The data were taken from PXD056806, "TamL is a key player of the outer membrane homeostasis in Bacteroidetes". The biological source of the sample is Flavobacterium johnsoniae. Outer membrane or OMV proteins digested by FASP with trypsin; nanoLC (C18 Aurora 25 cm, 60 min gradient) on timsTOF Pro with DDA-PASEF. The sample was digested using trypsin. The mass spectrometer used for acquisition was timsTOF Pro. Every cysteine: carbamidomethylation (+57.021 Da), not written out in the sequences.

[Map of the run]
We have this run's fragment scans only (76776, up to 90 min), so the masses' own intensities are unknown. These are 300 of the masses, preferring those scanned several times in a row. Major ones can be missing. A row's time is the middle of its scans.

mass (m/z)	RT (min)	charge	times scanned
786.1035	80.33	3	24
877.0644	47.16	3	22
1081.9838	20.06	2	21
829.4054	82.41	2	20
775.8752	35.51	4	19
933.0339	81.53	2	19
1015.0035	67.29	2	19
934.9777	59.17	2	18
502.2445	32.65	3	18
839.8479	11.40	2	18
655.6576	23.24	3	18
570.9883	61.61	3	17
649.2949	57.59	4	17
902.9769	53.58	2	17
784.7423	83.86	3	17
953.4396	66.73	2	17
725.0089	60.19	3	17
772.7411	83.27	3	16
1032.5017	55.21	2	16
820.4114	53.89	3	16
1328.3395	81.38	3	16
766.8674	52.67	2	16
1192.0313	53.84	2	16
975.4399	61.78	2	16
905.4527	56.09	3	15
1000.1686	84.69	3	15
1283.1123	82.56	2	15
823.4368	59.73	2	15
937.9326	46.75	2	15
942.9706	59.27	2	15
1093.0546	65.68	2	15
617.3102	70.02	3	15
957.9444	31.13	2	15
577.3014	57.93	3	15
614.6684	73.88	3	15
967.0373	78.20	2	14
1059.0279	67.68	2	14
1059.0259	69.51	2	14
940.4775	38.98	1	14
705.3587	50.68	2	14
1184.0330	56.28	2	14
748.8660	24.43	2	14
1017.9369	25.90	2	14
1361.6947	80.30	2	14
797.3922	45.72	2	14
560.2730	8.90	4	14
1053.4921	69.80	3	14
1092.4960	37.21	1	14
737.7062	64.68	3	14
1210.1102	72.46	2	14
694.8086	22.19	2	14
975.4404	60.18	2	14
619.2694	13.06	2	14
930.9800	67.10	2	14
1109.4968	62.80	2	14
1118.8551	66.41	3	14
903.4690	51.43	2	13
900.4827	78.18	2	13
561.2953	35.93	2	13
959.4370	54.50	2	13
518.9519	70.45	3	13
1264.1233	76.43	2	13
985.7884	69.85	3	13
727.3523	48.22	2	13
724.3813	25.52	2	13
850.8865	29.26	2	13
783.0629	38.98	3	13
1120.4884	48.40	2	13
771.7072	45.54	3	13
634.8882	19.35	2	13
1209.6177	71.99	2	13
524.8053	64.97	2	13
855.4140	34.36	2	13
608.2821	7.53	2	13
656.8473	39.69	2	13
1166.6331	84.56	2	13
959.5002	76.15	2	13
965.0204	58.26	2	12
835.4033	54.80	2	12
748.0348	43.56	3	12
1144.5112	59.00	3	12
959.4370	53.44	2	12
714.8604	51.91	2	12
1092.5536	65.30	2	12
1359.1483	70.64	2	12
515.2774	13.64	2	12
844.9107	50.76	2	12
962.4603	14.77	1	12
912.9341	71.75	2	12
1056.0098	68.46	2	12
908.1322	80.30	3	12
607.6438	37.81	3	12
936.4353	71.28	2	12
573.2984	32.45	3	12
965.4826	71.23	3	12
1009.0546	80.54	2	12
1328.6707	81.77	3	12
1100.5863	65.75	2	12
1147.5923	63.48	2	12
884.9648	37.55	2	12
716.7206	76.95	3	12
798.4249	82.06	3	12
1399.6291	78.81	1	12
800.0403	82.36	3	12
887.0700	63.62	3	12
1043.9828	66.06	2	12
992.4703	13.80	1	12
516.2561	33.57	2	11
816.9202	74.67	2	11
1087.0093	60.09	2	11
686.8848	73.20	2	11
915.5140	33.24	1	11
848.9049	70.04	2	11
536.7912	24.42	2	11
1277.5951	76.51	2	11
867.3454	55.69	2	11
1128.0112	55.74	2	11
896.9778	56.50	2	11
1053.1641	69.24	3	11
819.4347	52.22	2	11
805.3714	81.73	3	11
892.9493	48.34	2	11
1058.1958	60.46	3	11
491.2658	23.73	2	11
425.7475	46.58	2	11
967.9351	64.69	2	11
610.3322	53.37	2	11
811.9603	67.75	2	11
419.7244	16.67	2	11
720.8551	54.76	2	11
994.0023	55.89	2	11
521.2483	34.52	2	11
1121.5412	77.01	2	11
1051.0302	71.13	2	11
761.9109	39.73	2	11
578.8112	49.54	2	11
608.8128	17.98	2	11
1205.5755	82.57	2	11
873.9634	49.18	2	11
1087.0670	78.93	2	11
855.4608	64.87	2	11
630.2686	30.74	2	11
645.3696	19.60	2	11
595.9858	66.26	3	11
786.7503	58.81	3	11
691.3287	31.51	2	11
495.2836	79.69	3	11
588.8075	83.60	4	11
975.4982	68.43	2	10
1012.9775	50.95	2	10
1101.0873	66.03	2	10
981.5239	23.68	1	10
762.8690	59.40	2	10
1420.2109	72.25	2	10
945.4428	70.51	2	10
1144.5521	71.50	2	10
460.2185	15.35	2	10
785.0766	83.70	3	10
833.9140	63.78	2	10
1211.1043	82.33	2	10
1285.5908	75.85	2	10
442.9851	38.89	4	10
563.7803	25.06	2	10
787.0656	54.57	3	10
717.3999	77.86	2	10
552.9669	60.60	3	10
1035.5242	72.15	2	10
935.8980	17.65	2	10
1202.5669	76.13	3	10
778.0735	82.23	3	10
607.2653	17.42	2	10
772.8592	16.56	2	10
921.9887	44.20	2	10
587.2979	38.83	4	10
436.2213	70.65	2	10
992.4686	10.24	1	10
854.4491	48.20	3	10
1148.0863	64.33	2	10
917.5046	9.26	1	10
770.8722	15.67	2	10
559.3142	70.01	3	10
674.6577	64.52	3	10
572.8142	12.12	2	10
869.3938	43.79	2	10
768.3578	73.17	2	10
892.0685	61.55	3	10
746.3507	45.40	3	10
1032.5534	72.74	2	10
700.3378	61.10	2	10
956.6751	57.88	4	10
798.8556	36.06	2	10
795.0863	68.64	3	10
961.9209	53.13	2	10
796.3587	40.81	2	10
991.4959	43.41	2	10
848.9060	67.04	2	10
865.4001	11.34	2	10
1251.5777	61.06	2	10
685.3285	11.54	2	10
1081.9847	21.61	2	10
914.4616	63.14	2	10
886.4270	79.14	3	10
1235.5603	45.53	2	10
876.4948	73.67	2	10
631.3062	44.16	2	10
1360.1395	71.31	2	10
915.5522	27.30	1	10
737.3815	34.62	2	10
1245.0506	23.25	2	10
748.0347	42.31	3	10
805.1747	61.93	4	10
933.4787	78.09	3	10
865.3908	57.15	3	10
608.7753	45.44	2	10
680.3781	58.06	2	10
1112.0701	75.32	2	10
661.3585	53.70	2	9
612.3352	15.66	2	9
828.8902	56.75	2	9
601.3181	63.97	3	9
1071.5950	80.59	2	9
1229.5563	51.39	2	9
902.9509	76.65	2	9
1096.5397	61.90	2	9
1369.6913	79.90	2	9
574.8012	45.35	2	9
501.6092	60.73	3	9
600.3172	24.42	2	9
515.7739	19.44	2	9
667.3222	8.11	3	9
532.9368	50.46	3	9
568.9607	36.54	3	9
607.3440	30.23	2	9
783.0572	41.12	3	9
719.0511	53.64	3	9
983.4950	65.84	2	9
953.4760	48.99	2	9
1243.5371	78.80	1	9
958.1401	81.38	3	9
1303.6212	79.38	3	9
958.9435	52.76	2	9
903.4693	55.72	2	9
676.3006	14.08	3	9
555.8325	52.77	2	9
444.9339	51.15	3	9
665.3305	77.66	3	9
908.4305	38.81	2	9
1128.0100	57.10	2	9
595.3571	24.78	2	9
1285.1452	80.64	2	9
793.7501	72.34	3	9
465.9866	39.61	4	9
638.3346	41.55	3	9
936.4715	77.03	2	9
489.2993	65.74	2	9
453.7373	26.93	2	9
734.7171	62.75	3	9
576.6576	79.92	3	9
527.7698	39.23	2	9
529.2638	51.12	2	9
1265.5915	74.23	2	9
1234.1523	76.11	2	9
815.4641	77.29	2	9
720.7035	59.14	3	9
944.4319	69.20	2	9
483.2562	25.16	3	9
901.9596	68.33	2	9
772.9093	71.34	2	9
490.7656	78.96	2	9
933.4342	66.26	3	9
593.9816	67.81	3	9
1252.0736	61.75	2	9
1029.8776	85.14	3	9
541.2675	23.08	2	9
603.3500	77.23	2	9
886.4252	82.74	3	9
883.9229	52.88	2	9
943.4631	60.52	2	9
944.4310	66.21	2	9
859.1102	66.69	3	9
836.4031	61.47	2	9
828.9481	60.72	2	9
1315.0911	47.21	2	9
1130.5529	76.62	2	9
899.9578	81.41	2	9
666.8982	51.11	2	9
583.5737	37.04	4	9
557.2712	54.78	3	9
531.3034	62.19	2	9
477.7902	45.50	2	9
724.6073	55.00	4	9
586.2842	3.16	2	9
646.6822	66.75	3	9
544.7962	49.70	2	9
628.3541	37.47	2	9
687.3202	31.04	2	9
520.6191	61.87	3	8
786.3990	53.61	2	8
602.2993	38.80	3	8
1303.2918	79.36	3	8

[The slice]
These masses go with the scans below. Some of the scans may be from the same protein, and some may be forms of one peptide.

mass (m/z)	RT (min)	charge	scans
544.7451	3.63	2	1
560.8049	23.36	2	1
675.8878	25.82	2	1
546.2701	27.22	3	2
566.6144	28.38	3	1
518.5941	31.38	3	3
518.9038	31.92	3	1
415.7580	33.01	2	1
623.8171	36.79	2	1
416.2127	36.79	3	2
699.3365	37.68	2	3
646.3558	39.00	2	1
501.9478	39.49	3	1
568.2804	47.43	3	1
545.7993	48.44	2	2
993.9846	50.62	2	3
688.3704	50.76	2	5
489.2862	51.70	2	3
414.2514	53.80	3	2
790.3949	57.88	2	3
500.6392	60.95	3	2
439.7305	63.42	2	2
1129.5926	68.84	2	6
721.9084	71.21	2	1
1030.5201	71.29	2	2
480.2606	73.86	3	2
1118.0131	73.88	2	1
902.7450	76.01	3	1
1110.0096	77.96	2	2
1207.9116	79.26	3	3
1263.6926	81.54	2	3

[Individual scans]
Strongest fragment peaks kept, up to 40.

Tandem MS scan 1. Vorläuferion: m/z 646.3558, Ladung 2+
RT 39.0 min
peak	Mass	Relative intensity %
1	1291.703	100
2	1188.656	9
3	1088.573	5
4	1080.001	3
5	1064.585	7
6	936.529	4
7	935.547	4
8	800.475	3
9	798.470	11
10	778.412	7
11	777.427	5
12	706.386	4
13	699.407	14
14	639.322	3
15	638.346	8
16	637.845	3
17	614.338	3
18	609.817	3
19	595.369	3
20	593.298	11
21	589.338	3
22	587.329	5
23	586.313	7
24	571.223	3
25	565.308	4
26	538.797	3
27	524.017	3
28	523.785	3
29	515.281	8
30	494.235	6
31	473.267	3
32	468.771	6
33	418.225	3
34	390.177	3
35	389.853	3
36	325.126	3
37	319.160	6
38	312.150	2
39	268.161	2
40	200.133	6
Matches: {"NIEHVLAPVDGK": 0.99}
Source protein: Phosphatidylserine decarboxylase (SAMN05444388_105344, A0A1M7BAI2)
Assigned peaks: 319.160: y3, 418.225: y4, 515.281: y5, 586.313: y6, 699.407: y7, 798.470: y8, 935.547: y9, 1064.585: y10, 589.338: y11^2, 494.235: b4, 593.298: b5, 706.386: b6, 777.427: b7, 1088.573: b10, 523.785: y10-H2O^2, 565.308: a5, 637.845: precursor-NH3^2, 1291.703: precursor

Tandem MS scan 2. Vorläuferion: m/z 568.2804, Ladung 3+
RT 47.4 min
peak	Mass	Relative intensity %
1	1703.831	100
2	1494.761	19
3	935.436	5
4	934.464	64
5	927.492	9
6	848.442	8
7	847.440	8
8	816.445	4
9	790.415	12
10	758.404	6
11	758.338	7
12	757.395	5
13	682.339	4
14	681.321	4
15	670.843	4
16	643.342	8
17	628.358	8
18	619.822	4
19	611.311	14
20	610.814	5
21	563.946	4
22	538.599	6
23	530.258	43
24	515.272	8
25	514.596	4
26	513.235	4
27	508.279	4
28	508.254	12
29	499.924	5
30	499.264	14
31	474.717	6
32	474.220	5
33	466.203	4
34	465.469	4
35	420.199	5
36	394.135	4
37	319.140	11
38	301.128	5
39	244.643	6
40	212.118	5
Matches: no confident match

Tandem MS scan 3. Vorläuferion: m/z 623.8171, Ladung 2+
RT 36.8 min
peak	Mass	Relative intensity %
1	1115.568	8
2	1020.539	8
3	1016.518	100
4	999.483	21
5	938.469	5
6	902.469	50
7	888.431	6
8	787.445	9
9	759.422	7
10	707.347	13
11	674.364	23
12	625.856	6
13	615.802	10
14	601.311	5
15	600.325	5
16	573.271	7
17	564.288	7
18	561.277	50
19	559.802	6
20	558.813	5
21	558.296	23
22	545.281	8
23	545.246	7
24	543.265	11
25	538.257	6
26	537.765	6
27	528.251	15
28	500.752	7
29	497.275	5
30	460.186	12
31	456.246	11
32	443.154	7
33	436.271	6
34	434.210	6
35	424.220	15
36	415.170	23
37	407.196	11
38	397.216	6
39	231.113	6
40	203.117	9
Matches: {"MVNDLIHNYK": 0.99}
Source protein: DNA-directed RNA polymerase subunit beta (rpoB, A5FIJ3)
Assigned peaks: 424.220: y3, 561.277: y4, 674.364: y5, 787.445: y6, 902.469: y7, 1016.518: y8, 1115.568: y9, 558.296: y9^2, 231.113: b2, 460.186: b4, 573.271: b5, 407.196: y3-NH3, 543.265: y4-H2O, 999.483: y8-NH3, 443.154: b4-NH3, 415.170: HNY internal, 456.246: NDLI internal

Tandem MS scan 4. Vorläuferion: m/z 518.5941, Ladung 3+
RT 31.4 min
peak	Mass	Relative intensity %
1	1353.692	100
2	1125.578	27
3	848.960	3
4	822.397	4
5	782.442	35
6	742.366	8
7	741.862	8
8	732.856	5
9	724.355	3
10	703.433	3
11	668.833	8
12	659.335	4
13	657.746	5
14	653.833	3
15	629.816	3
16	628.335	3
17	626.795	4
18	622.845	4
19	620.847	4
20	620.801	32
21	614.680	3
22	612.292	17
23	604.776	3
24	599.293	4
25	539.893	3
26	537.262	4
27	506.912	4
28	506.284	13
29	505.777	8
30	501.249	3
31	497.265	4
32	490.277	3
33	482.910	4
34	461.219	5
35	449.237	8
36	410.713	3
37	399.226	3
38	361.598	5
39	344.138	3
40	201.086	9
Matches: {"AEIDDIDHLSNRR": 0.99}
Source protein: DNA-directed RNA polymerase subunit beta (rpoB, A5FIJ3)
Assigned peaks: 782.442: y6, 449.237: y7^2, 505.777: y8^2, 1125.578: y9, 620.801: y10^2, 1353.692: y11, 741.862: y12^2, 201.086: b2, 612.292: b11^2, 497.265: y8-NH3^2, 668.833: y11-NH3^2, 732.856: y12-H2O^2, 742.366: y12^2 13C

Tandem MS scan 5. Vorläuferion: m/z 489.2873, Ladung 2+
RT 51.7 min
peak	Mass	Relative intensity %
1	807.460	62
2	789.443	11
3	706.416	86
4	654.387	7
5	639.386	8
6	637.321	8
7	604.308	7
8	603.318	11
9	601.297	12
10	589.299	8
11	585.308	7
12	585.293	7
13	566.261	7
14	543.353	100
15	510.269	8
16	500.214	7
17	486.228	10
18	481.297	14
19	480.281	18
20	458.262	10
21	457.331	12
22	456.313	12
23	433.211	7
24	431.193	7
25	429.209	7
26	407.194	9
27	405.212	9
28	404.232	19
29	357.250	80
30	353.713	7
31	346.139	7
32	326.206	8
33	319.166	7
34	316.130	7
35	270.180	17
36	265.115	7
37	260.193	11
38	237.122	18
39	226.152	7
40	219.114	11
Matches: {"GLTYSVPLK": 0.99}
Source protein: DNA-directed RNA polymerase subunit beta (rpoB, A5FIJ3)
Assigned peaks: 260.193: y2, 357.250: y3, 456.313: y4, 543.353: y5, 706.416: y6, 353.713: y6^2, 807.460: y7, 404.232: y7^2, 789.443: y7-H2O, 603.318: b6-H2O, 480.281: precursor-H2O^2

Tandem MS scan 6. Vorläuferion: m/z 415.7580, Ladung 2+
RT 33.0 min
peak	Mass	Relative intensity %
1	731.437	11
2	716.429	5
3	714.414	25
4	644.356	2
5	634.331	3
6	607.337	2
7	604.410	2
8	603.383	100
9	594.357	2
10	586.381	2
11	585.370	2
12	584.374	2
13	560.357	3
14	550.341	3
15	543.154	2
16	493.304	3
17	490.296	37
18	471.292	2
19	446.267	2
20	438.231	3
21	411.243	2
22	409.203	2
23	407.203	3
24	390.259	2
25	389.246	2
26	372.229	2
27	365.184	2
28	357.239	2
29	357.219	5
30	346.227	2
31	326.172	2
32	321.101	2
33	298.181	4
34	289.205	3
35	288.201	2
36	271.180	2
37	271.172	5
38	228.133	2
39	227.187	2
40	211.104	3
Matches: {"VQTITIR": 0.90, "VQITTIR": 0.05}
Source protein: Lipoprotein (BKM63_11455, A0A1J7BUH9)
Assigned peaks (top candidate): 288.201: y2, 389.246: y3, 603.383: y5, 731.437: y6, 228.133: b2, 271.172: y2-NH3, 585.370: y5-H2O, 714.414: y6-NH3, 357.219: y6-H2O^2, 211.104: b2-NH3

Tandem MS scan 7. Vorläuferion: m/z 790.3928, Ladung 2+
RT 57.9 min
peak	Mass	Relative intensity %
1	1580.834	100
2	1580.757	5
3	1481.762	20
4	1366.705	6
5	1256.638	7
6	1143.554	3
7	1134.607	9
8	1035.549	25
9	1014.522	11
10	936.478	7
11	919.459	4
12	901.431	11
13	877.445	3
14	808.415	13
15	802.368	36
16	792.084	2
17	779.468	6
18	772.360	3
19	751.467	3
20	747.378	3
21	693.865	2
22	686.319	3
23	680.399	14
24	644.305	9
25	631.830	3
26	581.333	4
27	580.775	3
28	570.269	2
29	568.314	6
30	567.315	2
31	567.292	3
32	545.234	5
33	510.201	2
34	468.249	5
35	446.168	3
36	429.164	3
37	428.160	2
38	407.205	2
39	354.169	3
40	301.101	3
Matches: {"EGMQVVQGTDAGFIK": 0.90}
Source protein: Phosphatidylserine decarboxylase (SAMN05444388_105344, A0A1M7BAI2)
Assigned peaks: 808.415: y8, 936.478: y9, 1035.549: y10, 1134.607: y11, 631.830: y12^2, 446.168: b4, 545.234: b5, 644.305: b6, 772.360: b7, 919.459: y9-NH3, 428.160: b4-H2O
Probably co-isolated: VPQLEIVPNSAEER (2+, m/z 790.92): 802.368: y7, 901.431: y8, 1014.522: y9, 1143.554: y10, 1256.638: y11

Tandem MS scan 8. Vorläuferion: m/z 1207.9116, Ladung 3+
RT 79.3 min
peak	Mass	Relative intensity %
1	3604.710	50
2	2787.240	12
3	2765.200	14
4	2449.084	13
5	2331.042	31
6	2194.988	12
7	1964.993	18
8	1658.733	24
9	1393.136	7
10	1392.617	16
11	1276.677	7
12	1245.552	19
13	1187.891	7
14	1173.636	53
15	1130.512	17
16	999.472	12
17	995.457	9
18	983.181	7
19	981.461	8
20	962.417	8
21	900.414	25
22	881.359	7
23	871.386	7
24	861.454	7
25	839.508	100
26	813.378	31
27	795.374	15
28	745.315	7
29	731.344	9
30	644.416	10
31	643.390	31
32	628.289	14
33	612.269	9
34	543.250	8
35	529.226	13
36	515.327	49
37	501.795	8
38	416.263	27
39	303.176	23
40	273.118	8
Matches: {"AEVNDVANSVMDGADAVMLSGETATGNYPVQVIQR": 0.90}
Source protein: Pyruvate kinase (SAMN05444388_101800, A0A1M5HC92)
Assigned peaks: 303.176: y2, 416.263: y3, 515.327: y4, 643.390: y5, 839.508: y7, 501.795: y8^2, 1173.636: y10, 529.226: b5, 628.289: b6, 813.378: b8, 900.414: b9, 999.472: b10, 1130.512: b11, 1245.552: b12, 1658.733: b17, 2449.084: b25, 795.374: b8-H2O, 981.461: b10-H2O, 2331.042: b24-NH3, 2765.200: b28-H2O, 273.118: ANS internal

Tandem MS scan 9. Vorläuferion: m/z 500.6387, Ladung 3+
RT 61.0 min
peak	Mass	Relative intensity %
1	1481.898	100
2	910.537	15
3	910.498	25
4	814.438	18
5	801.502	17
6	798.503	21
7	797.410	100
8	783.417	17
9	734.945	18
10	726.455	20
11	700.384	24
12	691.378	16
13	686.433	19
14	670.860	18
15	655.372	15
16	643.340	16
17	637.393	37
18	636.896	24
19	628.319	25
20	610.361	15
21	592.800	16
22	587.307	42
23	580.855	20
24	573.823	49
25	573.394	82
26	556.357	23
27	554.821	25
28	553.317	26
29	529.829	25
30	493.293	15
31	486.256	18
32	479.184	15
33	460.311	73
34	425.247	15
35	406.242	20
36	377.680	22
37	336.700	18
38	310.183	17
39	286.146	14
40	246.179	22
Matches: {"QVLTKEDIITIVK": 0.99}
Source protein: DNA-directed RNA polymerase subunit beta (rpoB, A5FIJ3)
Assigned peaks: 246.179: y2, 460.311: y4, 573.394: y5, 801.502: y7, 529.829: y9^2, 636.896: y11^2, 686.433: y12^2, 814.438: b7, 425.247: b4-NH3, 797.410: b7-NH3, 910.498: b8-NH3, 486.256: KEDI internal

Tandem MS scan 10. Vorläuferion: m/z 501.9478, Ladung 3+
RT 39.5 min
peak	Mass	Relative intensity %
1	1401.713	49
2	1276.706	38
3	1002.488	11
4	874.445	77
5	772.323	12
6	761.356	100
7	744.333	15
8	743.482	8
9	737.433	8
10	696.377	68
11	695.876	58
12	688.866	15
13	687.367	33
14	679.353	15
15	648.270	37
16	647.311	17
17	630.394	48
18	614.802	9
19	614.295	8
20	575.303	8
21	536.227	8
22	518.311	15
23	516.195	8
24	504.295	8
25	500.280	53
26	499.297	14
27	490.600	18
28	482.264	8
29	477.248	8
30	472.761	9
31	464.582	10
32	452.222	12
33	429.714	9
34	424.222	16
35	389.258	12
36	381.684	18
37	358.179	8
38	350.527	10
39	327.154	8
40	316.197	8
Matches: {"LNDRFDILQNKK": 0.99}
Source protein: BadF-type ATPase (SAMN05444388_10259, A0A1M6XRI9)
Assigned peaks: 389.258: y3, 630.394: y5, 743.482: y6, 1276.706: y10, 695.876: y11^2, 761.356: b6, 874.445: b7, 499.297: y4-H2O, 500.280: y4-NH3, 687.367: y11-NH3^2, 744.333: b6-NH3, 696.377: y11^2 13C

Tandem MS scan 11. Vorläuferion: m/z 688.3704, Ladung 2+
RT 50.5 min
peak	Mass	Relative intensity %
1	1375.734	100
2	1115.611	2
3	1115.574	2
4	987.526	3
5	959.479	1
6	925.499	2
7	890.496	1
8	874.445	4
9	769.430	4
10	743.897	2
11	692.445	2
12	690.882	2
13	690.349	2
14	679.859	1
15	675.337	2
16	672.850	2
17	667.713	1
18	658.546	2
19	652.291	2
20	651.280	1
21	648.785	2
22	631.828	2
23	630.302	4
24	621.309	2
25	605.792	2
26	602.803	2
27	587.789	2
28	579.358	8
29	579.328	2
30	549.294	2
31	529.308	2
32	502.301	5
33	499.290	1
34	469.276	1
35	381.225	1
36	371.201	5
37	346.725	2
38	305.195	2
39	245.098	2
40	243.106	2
Against scan 10, this peptide measures about 128.10 Da lighter. The peaks in common include scan 10's b7. Moved by the same mass, divided by the ion's charge: that scan's y5 to 502.301 (y4 here), y11^2 to 631.828 (y10^2 here).
Matches: {"LNDRFDILQNK": 0.90}
Source protein: BadF-type ATPase (SAMN05444388_10259, A0A1M6XRI9)
Assigned peaks: 502.301: y4, 631.828: y10^2, 874.445: b7, 987.526: b8, 1115.574: b9, 549.294: b9-H2O^2, 679.859: precursor-NH3^2, 1375.734: precursor

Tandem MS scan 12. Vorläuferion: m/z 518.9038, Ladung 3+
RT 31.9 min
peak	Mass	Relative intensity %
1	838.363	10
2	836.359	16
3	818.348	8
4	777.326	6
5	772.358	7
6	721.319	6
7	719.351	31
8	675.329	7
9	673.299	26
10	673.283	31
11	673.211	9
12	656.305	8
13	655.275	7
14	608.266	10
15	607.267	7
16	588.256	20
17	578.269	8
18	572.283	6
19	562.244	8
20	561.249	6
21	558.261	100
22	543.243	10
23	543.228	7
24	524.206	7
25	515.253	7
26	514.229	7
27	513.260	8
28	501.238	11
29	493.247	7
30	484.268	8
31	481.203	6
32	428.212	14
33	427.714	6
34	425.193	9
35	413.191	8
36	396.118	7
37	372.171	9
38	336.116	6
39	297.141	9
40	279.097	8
Matches: {"FGHTYLYDGGT(-18.01)GER": 0.25, "FGHTYLYDGGTGE(-18.01)R": 0.15}
Source protein: DNA-directed RNA polymerase subunit beta (rpoB, A5FIJ3), if the peptide is right
Assigned peaks (top candidate): 501.238: y5, 558.261: y6, 673.283: y7, 836.359: y8, 607.267: y11^2, 719.351: b6, 655.275: y7-H2O, 818.348: y8-H2O, 425.193: b4-H2O, 588.256: b5-H2O, 279.097: YD internal, 336.116: YDG internal

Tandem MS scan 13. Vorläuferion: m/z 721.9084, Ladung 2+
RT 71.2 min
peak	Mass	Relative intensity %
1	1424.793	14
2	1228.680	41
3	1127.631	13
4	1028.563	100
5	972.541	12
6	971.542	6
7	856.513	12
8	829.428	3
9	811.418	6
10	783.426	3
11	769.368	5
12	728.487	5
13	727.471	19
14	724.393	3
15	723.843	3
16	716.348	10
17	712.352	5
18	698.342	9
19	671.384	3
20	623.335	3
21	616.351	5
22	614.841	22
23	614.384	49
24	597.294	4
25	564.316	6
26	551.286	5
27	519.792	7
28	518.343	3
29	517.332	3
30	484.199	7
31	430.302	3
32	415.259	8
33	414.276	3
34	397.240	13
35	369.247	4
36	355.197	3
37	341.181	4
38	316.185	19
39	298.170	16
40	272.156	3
Matches: {"TITVGDELPSGILK": 0.99}
Source protein: DNA-directed RNA polymerase subunit beta (rpoB, A5FIJ3)
Assigned peaks: 430.302: y4, 517.332: y5, 614.384: y6, 727.471: y7, 856.513: y8, 971.542: y9, 1028.563: y10, 1127.631: y11, 564.316: y11^2, 1228.680: y12, 614.841: y12^2, 671.384: y13^2, 316.185: b3, 415.259: b4, 716.348: b7, 829.428: b8, 397.240: b4-H2O, 698.342: b7-H2O, 811.418: b8-H2O, 355.197: LPSG internal

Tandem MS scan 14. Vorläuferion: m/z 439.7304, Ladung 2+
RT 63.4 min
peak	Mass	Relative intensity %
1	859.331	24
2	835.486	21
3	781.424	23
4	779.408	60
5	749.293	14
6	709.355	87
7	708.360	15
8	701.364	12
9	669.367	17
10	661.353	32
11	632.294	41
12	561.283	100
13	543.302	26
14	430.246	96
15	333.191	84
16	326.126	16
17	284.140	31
Matches: {"VAFMPWK": 0.90}
Source protein: DNA-directed RNA polymerase subunit beta (rpoB, A5FIJ3)
Assigned peaks: 333.191: y2, 430.246: y3, 561.283: y4, 708.360: y5, 284.140: PW internal

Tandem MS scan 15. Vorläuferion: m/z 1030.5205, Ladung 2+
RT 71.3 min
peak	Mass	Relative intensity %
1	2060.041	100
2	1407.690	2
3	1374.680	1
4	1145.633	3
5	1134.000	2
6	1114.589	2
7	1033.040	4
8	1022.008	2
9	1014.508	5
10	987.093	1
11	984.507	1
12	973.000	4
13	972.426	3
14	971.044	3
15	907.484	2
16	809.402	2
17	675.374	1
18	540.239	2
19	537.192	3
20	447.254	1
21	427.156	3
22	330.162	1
Matches: {"DTIIDKDNVEEIIDSNVK": 0.90}
Source protein: DNA-directed RNA polymerase subunit beta (rpoB, A5FIJ3)
Assigned peaks: 447.254: y4, 675.374: y6, 1374.680: y12, 809.402: y14^2, 973.000: y17^2, 330.162: b3, 1014.508: b9, 1022.008: precursor-NH3^2, 2060.041: precursor

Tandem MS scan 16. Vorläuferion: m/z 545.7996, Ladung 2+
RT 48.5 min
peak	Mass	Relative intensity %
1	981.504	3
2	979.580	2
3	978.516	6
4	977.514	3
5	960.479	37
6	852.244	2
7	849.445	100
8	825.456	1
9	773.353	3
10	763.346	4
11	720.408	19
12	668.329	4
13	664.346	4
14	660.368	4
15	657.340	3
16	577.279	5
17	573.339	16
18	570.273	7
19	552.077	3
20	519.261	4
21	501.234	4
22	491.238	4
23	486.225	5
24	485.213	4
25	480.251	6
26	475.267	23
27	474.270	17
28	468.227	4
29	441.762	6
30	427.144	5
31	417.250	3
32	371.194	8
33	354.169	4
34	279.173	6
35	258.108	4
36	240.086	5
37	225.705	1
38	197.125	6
Matches: {"IQEFVGEIR": 0.99}
Source protein: Tryptophan synthase alpha chain (trpA, A5FA76)
Assigned peaks: 417.250: y3, 474.270: y4, 573.339: y5, 720.408: y6, 849.445: y7, 977.514: y8, 371.194: b3, 960.479: y8-NH3, 480.251: y8-H2O^2, 354.169: b3-NH3, 501.234: b4-NH3, 258.108: QE internal

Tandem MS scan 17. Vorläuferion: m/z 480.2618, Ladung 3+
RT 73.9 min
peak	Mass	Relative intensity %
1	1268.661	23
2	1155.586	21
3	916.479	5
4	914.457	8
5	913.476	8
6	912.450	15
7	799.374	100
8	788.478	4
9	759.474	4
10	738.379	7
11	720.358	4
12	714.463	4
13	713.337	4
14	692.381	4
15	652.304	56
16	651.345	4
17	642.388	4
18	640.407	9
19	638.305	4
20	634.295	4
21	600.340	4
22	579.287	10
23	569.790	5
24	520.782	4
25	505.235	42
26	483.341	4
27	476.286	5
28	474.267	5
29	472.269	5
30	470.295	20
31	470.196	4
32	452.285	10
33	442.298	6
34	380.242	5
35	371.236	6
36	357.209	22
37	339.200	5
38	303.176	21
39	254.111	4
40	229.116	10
Matches: {"GIIDKLFFSDQR": 0.99}
Source protein: DNA-directed RNA polymerase subunit beta (rpoB, A5FIJ3)
Assigned peaks: 303.176: y2, 505.235: y4, 652.304: y5, 799.374: y6, 912.450: y7, 520.782: y8^2, 1155.586: y9, 1268.661: y10, 640.407: b6, 634.295: y5-H2O, 569.790: y9-NH3^2, 474.267: precursor-H2O^3, 229.116: ID internal, 470.295: IIDK internal

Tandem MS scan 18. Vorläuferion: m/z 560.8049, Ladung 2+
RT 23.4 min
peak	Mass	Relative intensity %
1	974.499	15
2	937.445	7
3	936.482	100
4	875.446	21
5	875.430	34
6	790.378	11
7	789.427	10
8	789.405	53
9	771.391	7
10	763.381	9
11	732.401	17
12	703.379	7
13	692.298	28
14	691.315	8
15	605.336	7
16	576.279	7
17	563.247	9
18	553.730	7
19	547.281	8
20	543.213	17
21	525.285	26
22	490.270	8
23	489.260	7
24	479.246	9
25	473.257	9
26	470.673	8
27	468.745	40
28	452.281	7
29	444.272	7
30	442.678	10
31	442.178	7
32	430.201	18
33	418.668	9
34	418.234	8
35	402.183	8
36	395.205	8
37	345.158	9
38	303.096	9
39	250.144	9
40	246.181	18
Matches: {"AIFGDKAGDVK": 0.99}
Source protein: DNA-directed RNA polymerase subunit beta (rpoB, A5FIJ3)
Assigned peaks: 246.181: y2, 418.234: y4, 489.260: y5, 732.401: y7, 789.405: y8, 395.205: y8^2, 936.482: y9, 468.745: y9^2, 525.285: y10^2, 703.379: b7, 875.430: b9, 974.499: b10, 771.391: y8-H2O, 479.246: b10-NH3^2

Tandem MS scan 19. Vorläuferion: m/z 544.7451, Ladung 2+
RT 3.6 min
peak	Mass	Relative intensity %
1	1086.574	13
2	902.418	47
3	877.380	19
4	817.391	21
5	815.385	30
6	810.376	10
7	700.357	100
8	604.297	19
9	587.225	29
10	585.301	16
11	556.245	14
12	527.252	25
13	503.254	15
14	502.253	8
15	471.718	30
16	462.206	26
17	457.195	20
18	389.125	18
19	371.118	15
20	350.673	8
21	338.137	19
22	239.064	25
Matches: {"GESDPTPEEK": 0.90}
Source protein: DNA-directed RNA polymerase subunit beta (rpoB, A5FIJ3)
Assigned peaks: 502.253: y4, 700.357: y6, 350.673: y6^2, 815.385: y7, 902.418: y8, 389.125: b4, 587.225: b6, 371.118: b4-H2O, 457.195: TPEE internal

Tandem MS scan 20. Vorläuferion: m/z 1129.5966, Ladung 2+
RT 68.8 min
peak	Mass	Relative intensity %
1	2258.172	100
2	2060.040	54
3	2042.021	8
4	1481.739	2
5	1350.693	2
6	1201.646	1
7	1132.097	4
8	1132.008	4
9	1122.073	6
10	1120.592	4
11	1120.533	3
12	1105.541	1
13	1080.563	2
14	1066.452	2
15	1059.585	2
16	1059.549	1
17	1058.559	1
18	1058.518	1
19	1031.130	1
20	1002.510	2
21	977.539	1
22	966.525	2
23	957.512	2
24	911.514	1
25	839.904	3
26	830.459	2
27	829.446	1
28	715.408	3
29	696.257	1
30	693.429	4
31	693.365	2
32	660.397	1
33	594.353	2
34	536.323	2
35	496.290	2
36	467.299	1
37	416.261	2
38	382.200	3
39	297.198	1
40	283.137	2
Matches: {"VVPGQVLSEGYATQNGELALGR": 0.90}
Source protein: DNA-directed RNA polymerase subunit beta (rpoB, A5FIJ3)
Assigned peaks: 416.261: y4, 715.408: y7, 829.446: y8, 957.512: y9, 1058.559: y10, 2060.040: y20, 693.429: b7, 966.525: b10, 2042.021: y20-H2O, 1120.592: precursor-H2O^2, 2258.172: precursor, 283.137: PGQ internal

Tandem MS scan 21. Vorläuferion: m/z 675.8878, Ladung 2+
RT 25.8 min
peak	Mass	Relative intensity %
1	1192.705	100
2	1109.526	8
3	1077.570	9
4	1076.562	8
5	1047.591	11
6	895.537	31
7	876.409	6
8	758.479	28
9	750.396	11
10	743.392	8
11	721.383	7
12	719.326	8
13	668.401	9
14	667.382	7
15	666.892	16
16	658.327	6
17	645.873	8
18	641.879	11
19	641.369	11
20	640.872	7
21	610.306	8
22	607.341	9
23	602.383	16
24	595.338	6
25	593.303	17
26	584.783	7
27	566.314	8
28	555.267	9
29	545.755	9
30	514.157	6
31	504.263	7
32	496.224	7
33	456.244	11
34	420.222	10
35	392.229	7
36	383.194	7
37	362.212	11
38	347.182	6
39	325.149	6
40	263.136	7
Matches: {"ASPSLHGVVLDKK": 0.90}
Source protein: DNA-directed RNA polymerase subunit beta (rpoB, A5FIJ3)
Assigned peaks: 602.383: y5, 758.479: y7, 895.537: y8, 1192.705: y11, 456.244: b5, 593.303: b6, 1076.562: b11, 325.149: b4-H2O, 666.892: precursor-H2O^2, 667.382: precursor-NH3^2, 1077.570: b11 13C

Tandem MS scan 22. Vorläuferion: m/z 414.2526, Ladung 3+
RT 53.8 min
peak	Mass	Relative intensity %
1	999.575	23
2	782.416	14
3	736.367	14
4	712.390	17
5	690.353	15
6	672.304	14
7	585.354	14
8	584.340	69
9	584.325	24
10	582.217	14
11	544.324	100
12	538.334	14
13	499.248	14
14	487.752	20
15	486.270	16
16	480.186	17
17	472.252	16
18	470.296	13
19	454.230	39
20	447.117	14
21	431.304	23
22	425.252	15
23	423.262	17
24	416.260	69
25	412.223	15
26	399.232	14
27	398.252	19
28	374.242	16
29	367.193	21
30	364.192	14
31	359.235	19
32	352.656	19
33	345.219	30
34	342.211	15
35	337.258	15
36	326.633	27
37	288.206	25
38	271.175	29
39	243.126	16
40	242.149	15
Matches: {"IKLNDLQGALR": 0.99}
Source protein: DNA-directed RNA polymerase subunit beta (rpoB, A5FIJ3)
Assigned peaks: 288.206: y2, 359.235: y3, 416.260: y4, 544.324: y5, 999.575: y9, 584.340: b5, 271.175: y2-NH3, 342.211: y3-NH3, 398.252: y4-H2O, 399.232: y4-NH3, 337.258: b3-H2O, 242.149: LQ internal

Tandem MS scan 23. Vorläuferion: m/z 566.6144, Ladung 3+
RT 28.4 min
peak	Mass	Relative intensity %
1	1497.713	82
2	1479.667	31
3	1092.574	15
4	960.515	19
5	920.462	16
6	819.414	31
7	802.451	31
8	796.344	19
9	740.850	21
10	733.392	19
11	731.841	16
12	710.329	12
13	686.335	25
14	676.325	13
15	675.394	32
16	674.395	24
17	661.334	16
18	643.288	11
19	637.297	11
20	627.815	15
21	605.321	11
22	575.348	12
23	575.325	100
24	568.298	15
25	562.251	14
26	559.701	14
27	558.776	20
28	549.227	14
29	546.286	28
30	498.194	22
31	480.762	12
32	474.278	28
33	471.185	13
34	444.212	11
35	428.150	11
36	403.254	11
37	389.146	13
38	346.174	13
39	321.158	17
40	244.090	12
Matches: {"TVQDYMGTQVTGGGRK": 0.99}
Source protein: GldK (gldK, Q5EGM5)
Assigned peaks: 474.278: y5, 575.325: y6, 674.395: y7, 802.451: y8, 960.515: y10, 480.762: y10^2, 546.286: y11^2, 627.815: y12^2, 1497.713: y14, 444.212: b4, 676.325: y13-H2O^2, 740.850: y14-NH3^2, 244.090: QD internal

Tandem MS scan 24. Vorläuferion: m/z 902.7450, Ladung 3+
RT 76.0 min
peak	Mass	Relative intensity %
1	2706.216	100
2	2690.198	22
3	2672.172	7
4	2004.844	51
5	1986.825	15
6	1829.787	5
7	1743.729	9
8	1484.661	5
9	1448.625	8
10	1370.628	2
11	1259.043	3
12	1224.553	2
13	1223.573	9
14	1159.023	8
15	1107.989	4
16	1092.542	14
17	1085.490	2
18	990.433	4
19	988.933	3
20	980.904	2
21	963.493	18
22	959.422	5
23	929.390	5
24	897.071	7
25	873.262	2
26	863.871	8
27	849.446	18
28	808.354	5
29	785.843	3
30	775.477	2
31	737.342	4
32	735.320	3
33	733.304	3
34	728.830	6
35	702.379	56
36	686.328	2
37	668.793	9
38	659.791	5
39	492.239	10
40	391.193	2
Matches: {"SDERGNEGLYNTFMENFPITDTR": 0.90}
Source protein: DNA-directed RNA polymerase subunit beta (rpoB, A5FIJ3)
Assigned peaks: 391.193: y3, 492.239: y4, 702.379: y6, 849.446: y7, 963.493: y8, 1092.542: y9, 1223.573: y10, 1370.628: y11, 668.793: b12^2, 1743.729: b15, 929.390: b16^2, 2004.844: b17, 1107.989: b19^2, 659.791: b12-H2O^2, 1986.825: b17-H2O, 897.071: precursor-NH3^3, 2706.216: precursor

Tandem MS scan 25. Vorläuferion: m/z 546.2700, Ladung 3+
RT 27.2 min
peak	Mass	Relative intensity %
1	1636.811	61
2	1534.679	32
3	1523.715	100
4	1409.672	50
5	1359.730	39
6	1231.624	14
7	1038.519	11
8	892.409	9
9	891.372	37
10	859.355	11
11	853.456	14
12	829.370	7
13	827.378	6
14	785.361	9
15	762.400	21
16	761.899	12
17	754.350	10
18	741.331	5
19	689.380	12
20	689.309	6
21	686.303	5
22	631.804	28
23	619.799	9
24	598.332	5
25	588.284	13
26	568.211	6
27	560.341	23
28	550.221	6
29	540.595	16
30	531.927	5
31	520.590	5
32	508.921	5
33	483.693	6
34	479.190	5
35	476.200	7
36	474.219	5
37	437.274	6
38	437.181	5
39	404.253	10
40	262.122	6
Matches: {"INFSHADYEGVKEK": 0.99}
Source protein: Pyruvate kinase (SAMN05444388_101800, A0A1M5HC92)
Assigned peaks: 404.253: y3, 560.341: y5, 689.380: y6, 1038.519: y9, 588.284: y10^2, 631.804: y11^2, 1409.672: y12, 1523.715: y13, 785.361: b7, 540.595: precursor-NH3^3

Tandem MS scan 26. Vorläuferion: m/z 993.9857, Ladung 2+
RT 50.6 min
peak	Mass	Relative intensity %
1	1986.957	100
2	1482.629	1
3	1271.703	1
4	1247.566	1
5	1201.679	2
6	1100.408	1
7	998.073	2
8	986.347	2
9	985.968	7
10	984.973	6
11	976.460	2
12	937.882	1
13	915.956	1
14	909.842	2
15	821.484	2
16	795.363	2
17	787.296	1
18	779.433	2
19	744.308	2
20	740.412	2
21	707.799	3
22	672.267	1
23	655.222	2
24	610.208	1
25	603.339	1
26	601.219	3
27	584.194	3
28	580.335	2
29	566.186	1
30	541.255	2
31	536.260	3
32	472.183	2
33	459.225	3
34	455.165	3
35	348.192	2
Matches: {"EDNNQADYAIIHNTLQK": 0.90}
Source protein: DNA-directed RNA polymerase subunit beta (rpoB, A5FIJ3)
Assigned peaks: 603.339: y5, 740.412: y6, 601.219: b5, 672.267: b6, 787.296: b7, 1247.566: b11, 455.165: b4-H2O, 584.194: b5-NH3, 655.222: b6-NH3, 984.973: precursor-H2O^2

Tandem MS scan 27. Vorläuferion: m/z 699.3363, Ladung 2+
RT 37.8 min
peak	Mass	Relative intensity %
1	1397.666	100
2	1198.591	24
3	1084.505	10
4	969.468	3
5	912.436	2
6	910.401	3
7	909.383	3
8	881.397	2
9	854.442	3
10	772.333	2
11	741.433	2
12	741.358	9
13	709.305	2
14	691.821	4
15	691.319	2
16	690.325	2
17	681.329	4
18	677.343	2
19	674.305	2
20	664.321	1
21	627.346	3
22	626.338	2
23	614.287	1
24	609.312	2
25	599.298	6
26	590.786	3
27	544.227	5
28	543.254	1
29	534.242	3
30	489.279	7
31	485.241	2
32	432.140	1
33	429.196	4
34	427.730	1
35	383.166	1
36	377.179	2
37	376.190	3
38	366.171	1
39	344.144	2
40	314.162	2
Compared with scan 4, this peptide measures about 156.10 Da lighter. Shifted by that mass, divided by the ion's charge: scan 4's y6 to 626.338 (y5 here), y8^2 to 427.730 (y7^2 here), y9 to 969.468 (y8 here).
Matches: {"AEIDDIDHLSNR": 0.99}
Source protein: DNA-directed RNA polymerase subunit beta (rpoB, A5FIJ3)
Assigned peaks: 376.190: y3, 489.279: y4, 626.338: y5, 741.358: y6, 854.442: y7, 427.730: y7^2, 969.468: y8, 485.241: y8^2, 1084.505: y9, 599.298: y10^2, 429.196: b4, 544.227: b5, 772.333: b7, 909.383: b8, 609.312: y5-NH3, 534.242: y9-NH3^2, 590.786: y10-NH3^2, 881.397: a8, 690.325: precursor-H2O^2, 1397.666: precursor, 344.144: IDD internal

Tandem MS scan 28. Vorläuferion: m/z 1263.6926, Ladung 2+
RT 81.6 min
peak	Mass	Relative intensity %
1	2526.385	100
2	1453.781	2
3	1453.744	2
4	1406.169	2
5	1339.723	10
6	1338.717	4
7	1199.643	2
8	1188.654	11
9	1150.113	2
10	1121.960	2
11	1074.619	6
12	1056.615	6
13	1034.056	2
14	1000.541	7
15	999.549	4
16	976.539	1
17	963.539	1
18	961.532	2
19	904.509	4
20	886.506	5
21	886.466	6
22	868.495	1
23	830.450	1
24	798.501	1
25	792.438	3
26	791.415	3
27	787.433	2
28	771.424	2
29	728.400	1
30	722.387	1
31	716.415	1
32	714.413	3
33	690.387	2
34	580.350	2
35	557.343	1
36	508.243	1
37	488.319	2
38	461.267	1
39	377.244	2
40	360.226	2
Matches: {"VLFTTQTLGLNPEILDGPEIVTR": 0.85}
Assigned peaks: 488.319: y4, 714.413: y6, 771.424: y7, 886.466: y8, 999.549: y9, 1338.717: y12, 868.495: y16^2, 360.226: b3, 690.387: b6, 791.415: b7, 904.509: b8, 961.532: b9, 1074.619: b10, 1188.654: b11, 886.506: b8-H2O, 1056.615: b10-H2O, 2526.385: precursor

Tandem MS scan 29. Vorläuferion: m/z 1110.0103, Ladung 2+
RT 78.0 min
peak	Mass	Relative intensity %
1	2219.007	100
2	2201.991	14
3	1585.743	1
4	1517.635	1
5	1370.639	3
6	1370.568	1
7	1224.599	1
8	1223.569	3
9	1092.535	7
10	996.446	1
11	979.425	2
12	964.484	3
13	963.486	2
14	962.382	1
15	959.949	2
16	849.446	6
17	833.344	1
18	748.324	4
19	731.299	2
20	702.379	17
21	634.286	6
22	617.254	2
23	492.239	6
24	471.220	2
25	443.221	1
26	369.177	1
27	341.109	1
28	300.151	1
Relative to scan 24, this peptide measures about 487.21 Da lighter. Recurring here: that scan's y4, y6, y7, y8, y9, y10 and y11. Shifted by that mass: that scan's b17 to 1517.635 (b13 here).
Matches: {"GNEGLYNTFMENFPITDTR": 0.99}
Source protein: DNA-directed RNA polymerase subunit beta (rpoB, A5FIJ3)
Assigned peaks: 492.239: y4, 702.379: y6, 849.446: y7, 963.486: y8, 1092.535: y9, 1223.569: y10, 1370.639: y11, 1585.743: y13, 959.949: y16^2, 471.220: b5, 634.286: b6, 748.324: b7, 996.446: b9, 1370.568: b12, 1517.635: b13, 341.109: b4-NH3, 617.254: b6-NH3, 731.299: b7-NH3, 979.425: b9-NH3, 443.221: a5, 2219.007: precursor

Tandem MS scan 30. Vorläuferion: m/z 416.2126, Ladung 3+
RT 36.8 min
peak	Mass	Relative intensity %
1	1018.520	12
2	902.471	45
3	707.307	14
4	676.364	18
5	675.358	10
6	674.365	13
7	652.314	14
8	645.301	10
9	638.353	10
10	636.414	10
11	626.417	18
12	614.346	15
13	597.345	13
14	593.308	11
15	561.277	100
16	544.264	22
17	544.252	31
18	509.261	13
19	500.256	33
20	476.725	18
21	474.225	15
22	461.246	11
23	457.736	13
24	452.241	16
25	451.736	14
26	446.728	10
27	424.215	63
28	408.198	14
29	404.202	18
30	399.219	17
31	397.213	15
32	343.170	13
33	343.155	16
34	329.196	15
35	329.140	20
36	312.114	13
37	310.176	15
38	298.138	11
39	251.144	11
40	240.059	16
Same neutral mass as scan 3, in a different charge state and at about the same time. Recurring here: scan 3's y3, y4, y5 and y7.
Matches: {"MVNDLIHNYK": 0.99}
Source protein: DNA-directed RNA polymerase subunit beta (rpoB, A5FIJ3)
Assigned peaks: 310.176: y2, 424.215: y3, 561.277: y4, 674.365: y5, 902.471: y7, 451.736: y7^2, 544.252: y4-NH3, 500.256: y8-NH3^2

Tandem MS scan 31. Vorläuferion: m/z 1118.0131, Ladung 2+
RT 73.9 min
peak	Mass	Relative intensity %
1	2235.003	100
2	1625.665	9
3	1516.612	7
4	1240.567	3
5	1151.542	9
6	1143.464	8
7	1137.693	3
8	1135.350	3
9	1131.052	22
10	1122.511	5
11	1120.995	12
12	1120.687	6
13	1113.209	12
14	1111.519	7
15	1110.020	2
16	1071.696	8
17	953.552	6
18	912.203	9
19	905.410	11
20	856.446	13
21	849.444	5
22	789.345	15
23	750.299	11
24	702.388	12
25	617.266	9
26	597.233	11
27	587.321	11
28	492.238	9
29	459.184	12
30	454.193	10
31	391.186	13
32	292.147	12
Compared with scan 29, this peptide measures about 16.01 Da heavier. Recurring here: that scan's y4, y6 and y7.
Matches: {"GNEGLYNTFM(+15.99)ENFPITDTR": 0.60}
Source protein: DNA-directed RNA polymerase subunit beta (rpoB, A5FIJ3), if the peptide is right
Assigned peaks: 492.238: y4, 702.388: y6, 849.444: y7, 1143.464: b10, 587.321: y5-H2O, 454.193: b5-NH3, 617.266: b6-NH3, 1516.612: b13-NH3, 2235.003: precursor

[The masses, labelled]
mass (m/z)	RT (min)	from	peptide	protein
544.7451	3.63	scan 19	GESDPTPEEK	rpoB
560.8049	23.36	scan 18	AIFGDKAGDVK	rpoB
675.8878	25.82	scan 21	ASPSLHGVVLDKK	rpoB
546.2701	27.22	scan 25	INFSHADYEGVKEK	Pyruvate kinase (A0A1M5HC92)
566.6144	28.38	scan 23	TVQDYMGTQVTGGGRK	gldK
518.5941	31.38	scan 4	AEIDDIDHLSNRR	rpoB
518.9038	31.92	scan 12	FGHTYLYDGGT(-18.01)GER (only a guess)	rpoB, if the peptide is right
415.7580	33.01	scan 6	VQTITIR	Lipoprotein (A0A1J7BUH9)
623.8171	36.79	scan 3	MVNDLIHNYK	rpoB
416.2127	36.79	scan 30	MVNDLIHNYK	rpoB
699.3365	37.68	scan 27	AEIDDIDHLSNR	rpoB
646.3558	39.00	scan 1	NIEHVLAPVDGK	Phosphatidylserine decarboxylase (A0A1M7BAI2)
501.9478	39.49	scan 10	LNDRFDILQNKK	BadF-type ATPase (A0A1M6XRI9)
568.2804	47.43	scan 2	no label	-
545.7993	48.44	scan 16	IQEFVGEIR	trpA
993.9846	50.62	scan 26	EDNNQADYAIIHNTLQK	rpoB
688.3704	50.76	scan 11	LNDRFDILQNK	BadF-type ATPase (A0A1M6XRI9)
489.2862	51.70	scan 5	GLTYSVPLK	rpoB
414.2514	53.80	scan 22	IKLNDLQGALR	rpoB
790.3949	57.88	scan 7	EGMQVVQGTDAGFIK	Phosphatidylserine decarboxylase (A0A1M7BAI2)
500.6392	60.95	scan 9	QVLTKEDIITIVK	rpoB
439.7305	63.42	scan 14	VAFMPWK	rpoB
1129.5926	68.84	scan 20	VVPGQVLSEGYATQNGELALGR	rpoB
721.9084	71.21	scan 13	TITVGDELPSGILK	rpoB
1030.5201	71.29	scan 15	DTIIDKDNVEEIIDSNVK	rpoB
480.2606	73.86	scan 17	GIIDKLFFSDQR	rpoB
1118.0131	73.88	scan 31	GNEGLYNTFM(+15.99)ENFPITDTR (uncertain)	rpoB, if the peptide is right
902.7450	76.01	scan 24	SDERGNEGLYNTFMENFPITDTR	rpoB
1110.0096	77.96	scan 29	GNEGLYNTFMENFPITDTR	rpoB
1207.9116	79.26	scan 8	AEVNDVANSVMDGADAVMLSGETATGNYPVQVIQR	Pyruvate kinase (A0A1M5HC92)
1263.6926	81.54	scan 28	VLFTTQTLGLNPEILDGPEIVTR	-

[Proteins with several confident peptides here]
- Scans 1 and 7: 2 peptides of Phosphatidylserine decarboxylase (SAMN05444388_105344, A0A1M7BAI2). These scans cover residues 62-73 and 169-183 of its 217 residues.
- Scans 3, 4, 5, 9, 13, 14, 15, 17, 18, 19, 20, 21, 22, 24, 26, 27, 29 and 30: 17 peptides of DNA-directed RNA polymerase subunit beta (rpoB, A5FIJ3). These scans cover residues 41-63, 89-97, 273-290, 297-313, 343-354, 378-390, 400-412, 742-763, 767-773, 856-865, 869-879, 885-897, 993-1013 and 1018-1031 of its 1270 residues. Scans 12 and 31 may belong here too.
- Scans 8 and 25: 2 peptides of Pyruvate kinase (SAMN05444388_101800, A0A1M5HC92). These scans cover residues 36-49 and 295-329 of its 477 residues.
- Scans 10 and 11: 2 peptides of BadF-type ATPase (SAMN05444388_10259, A0A1M6XRI9). These scans cover residues 46-57 of its 283 residues.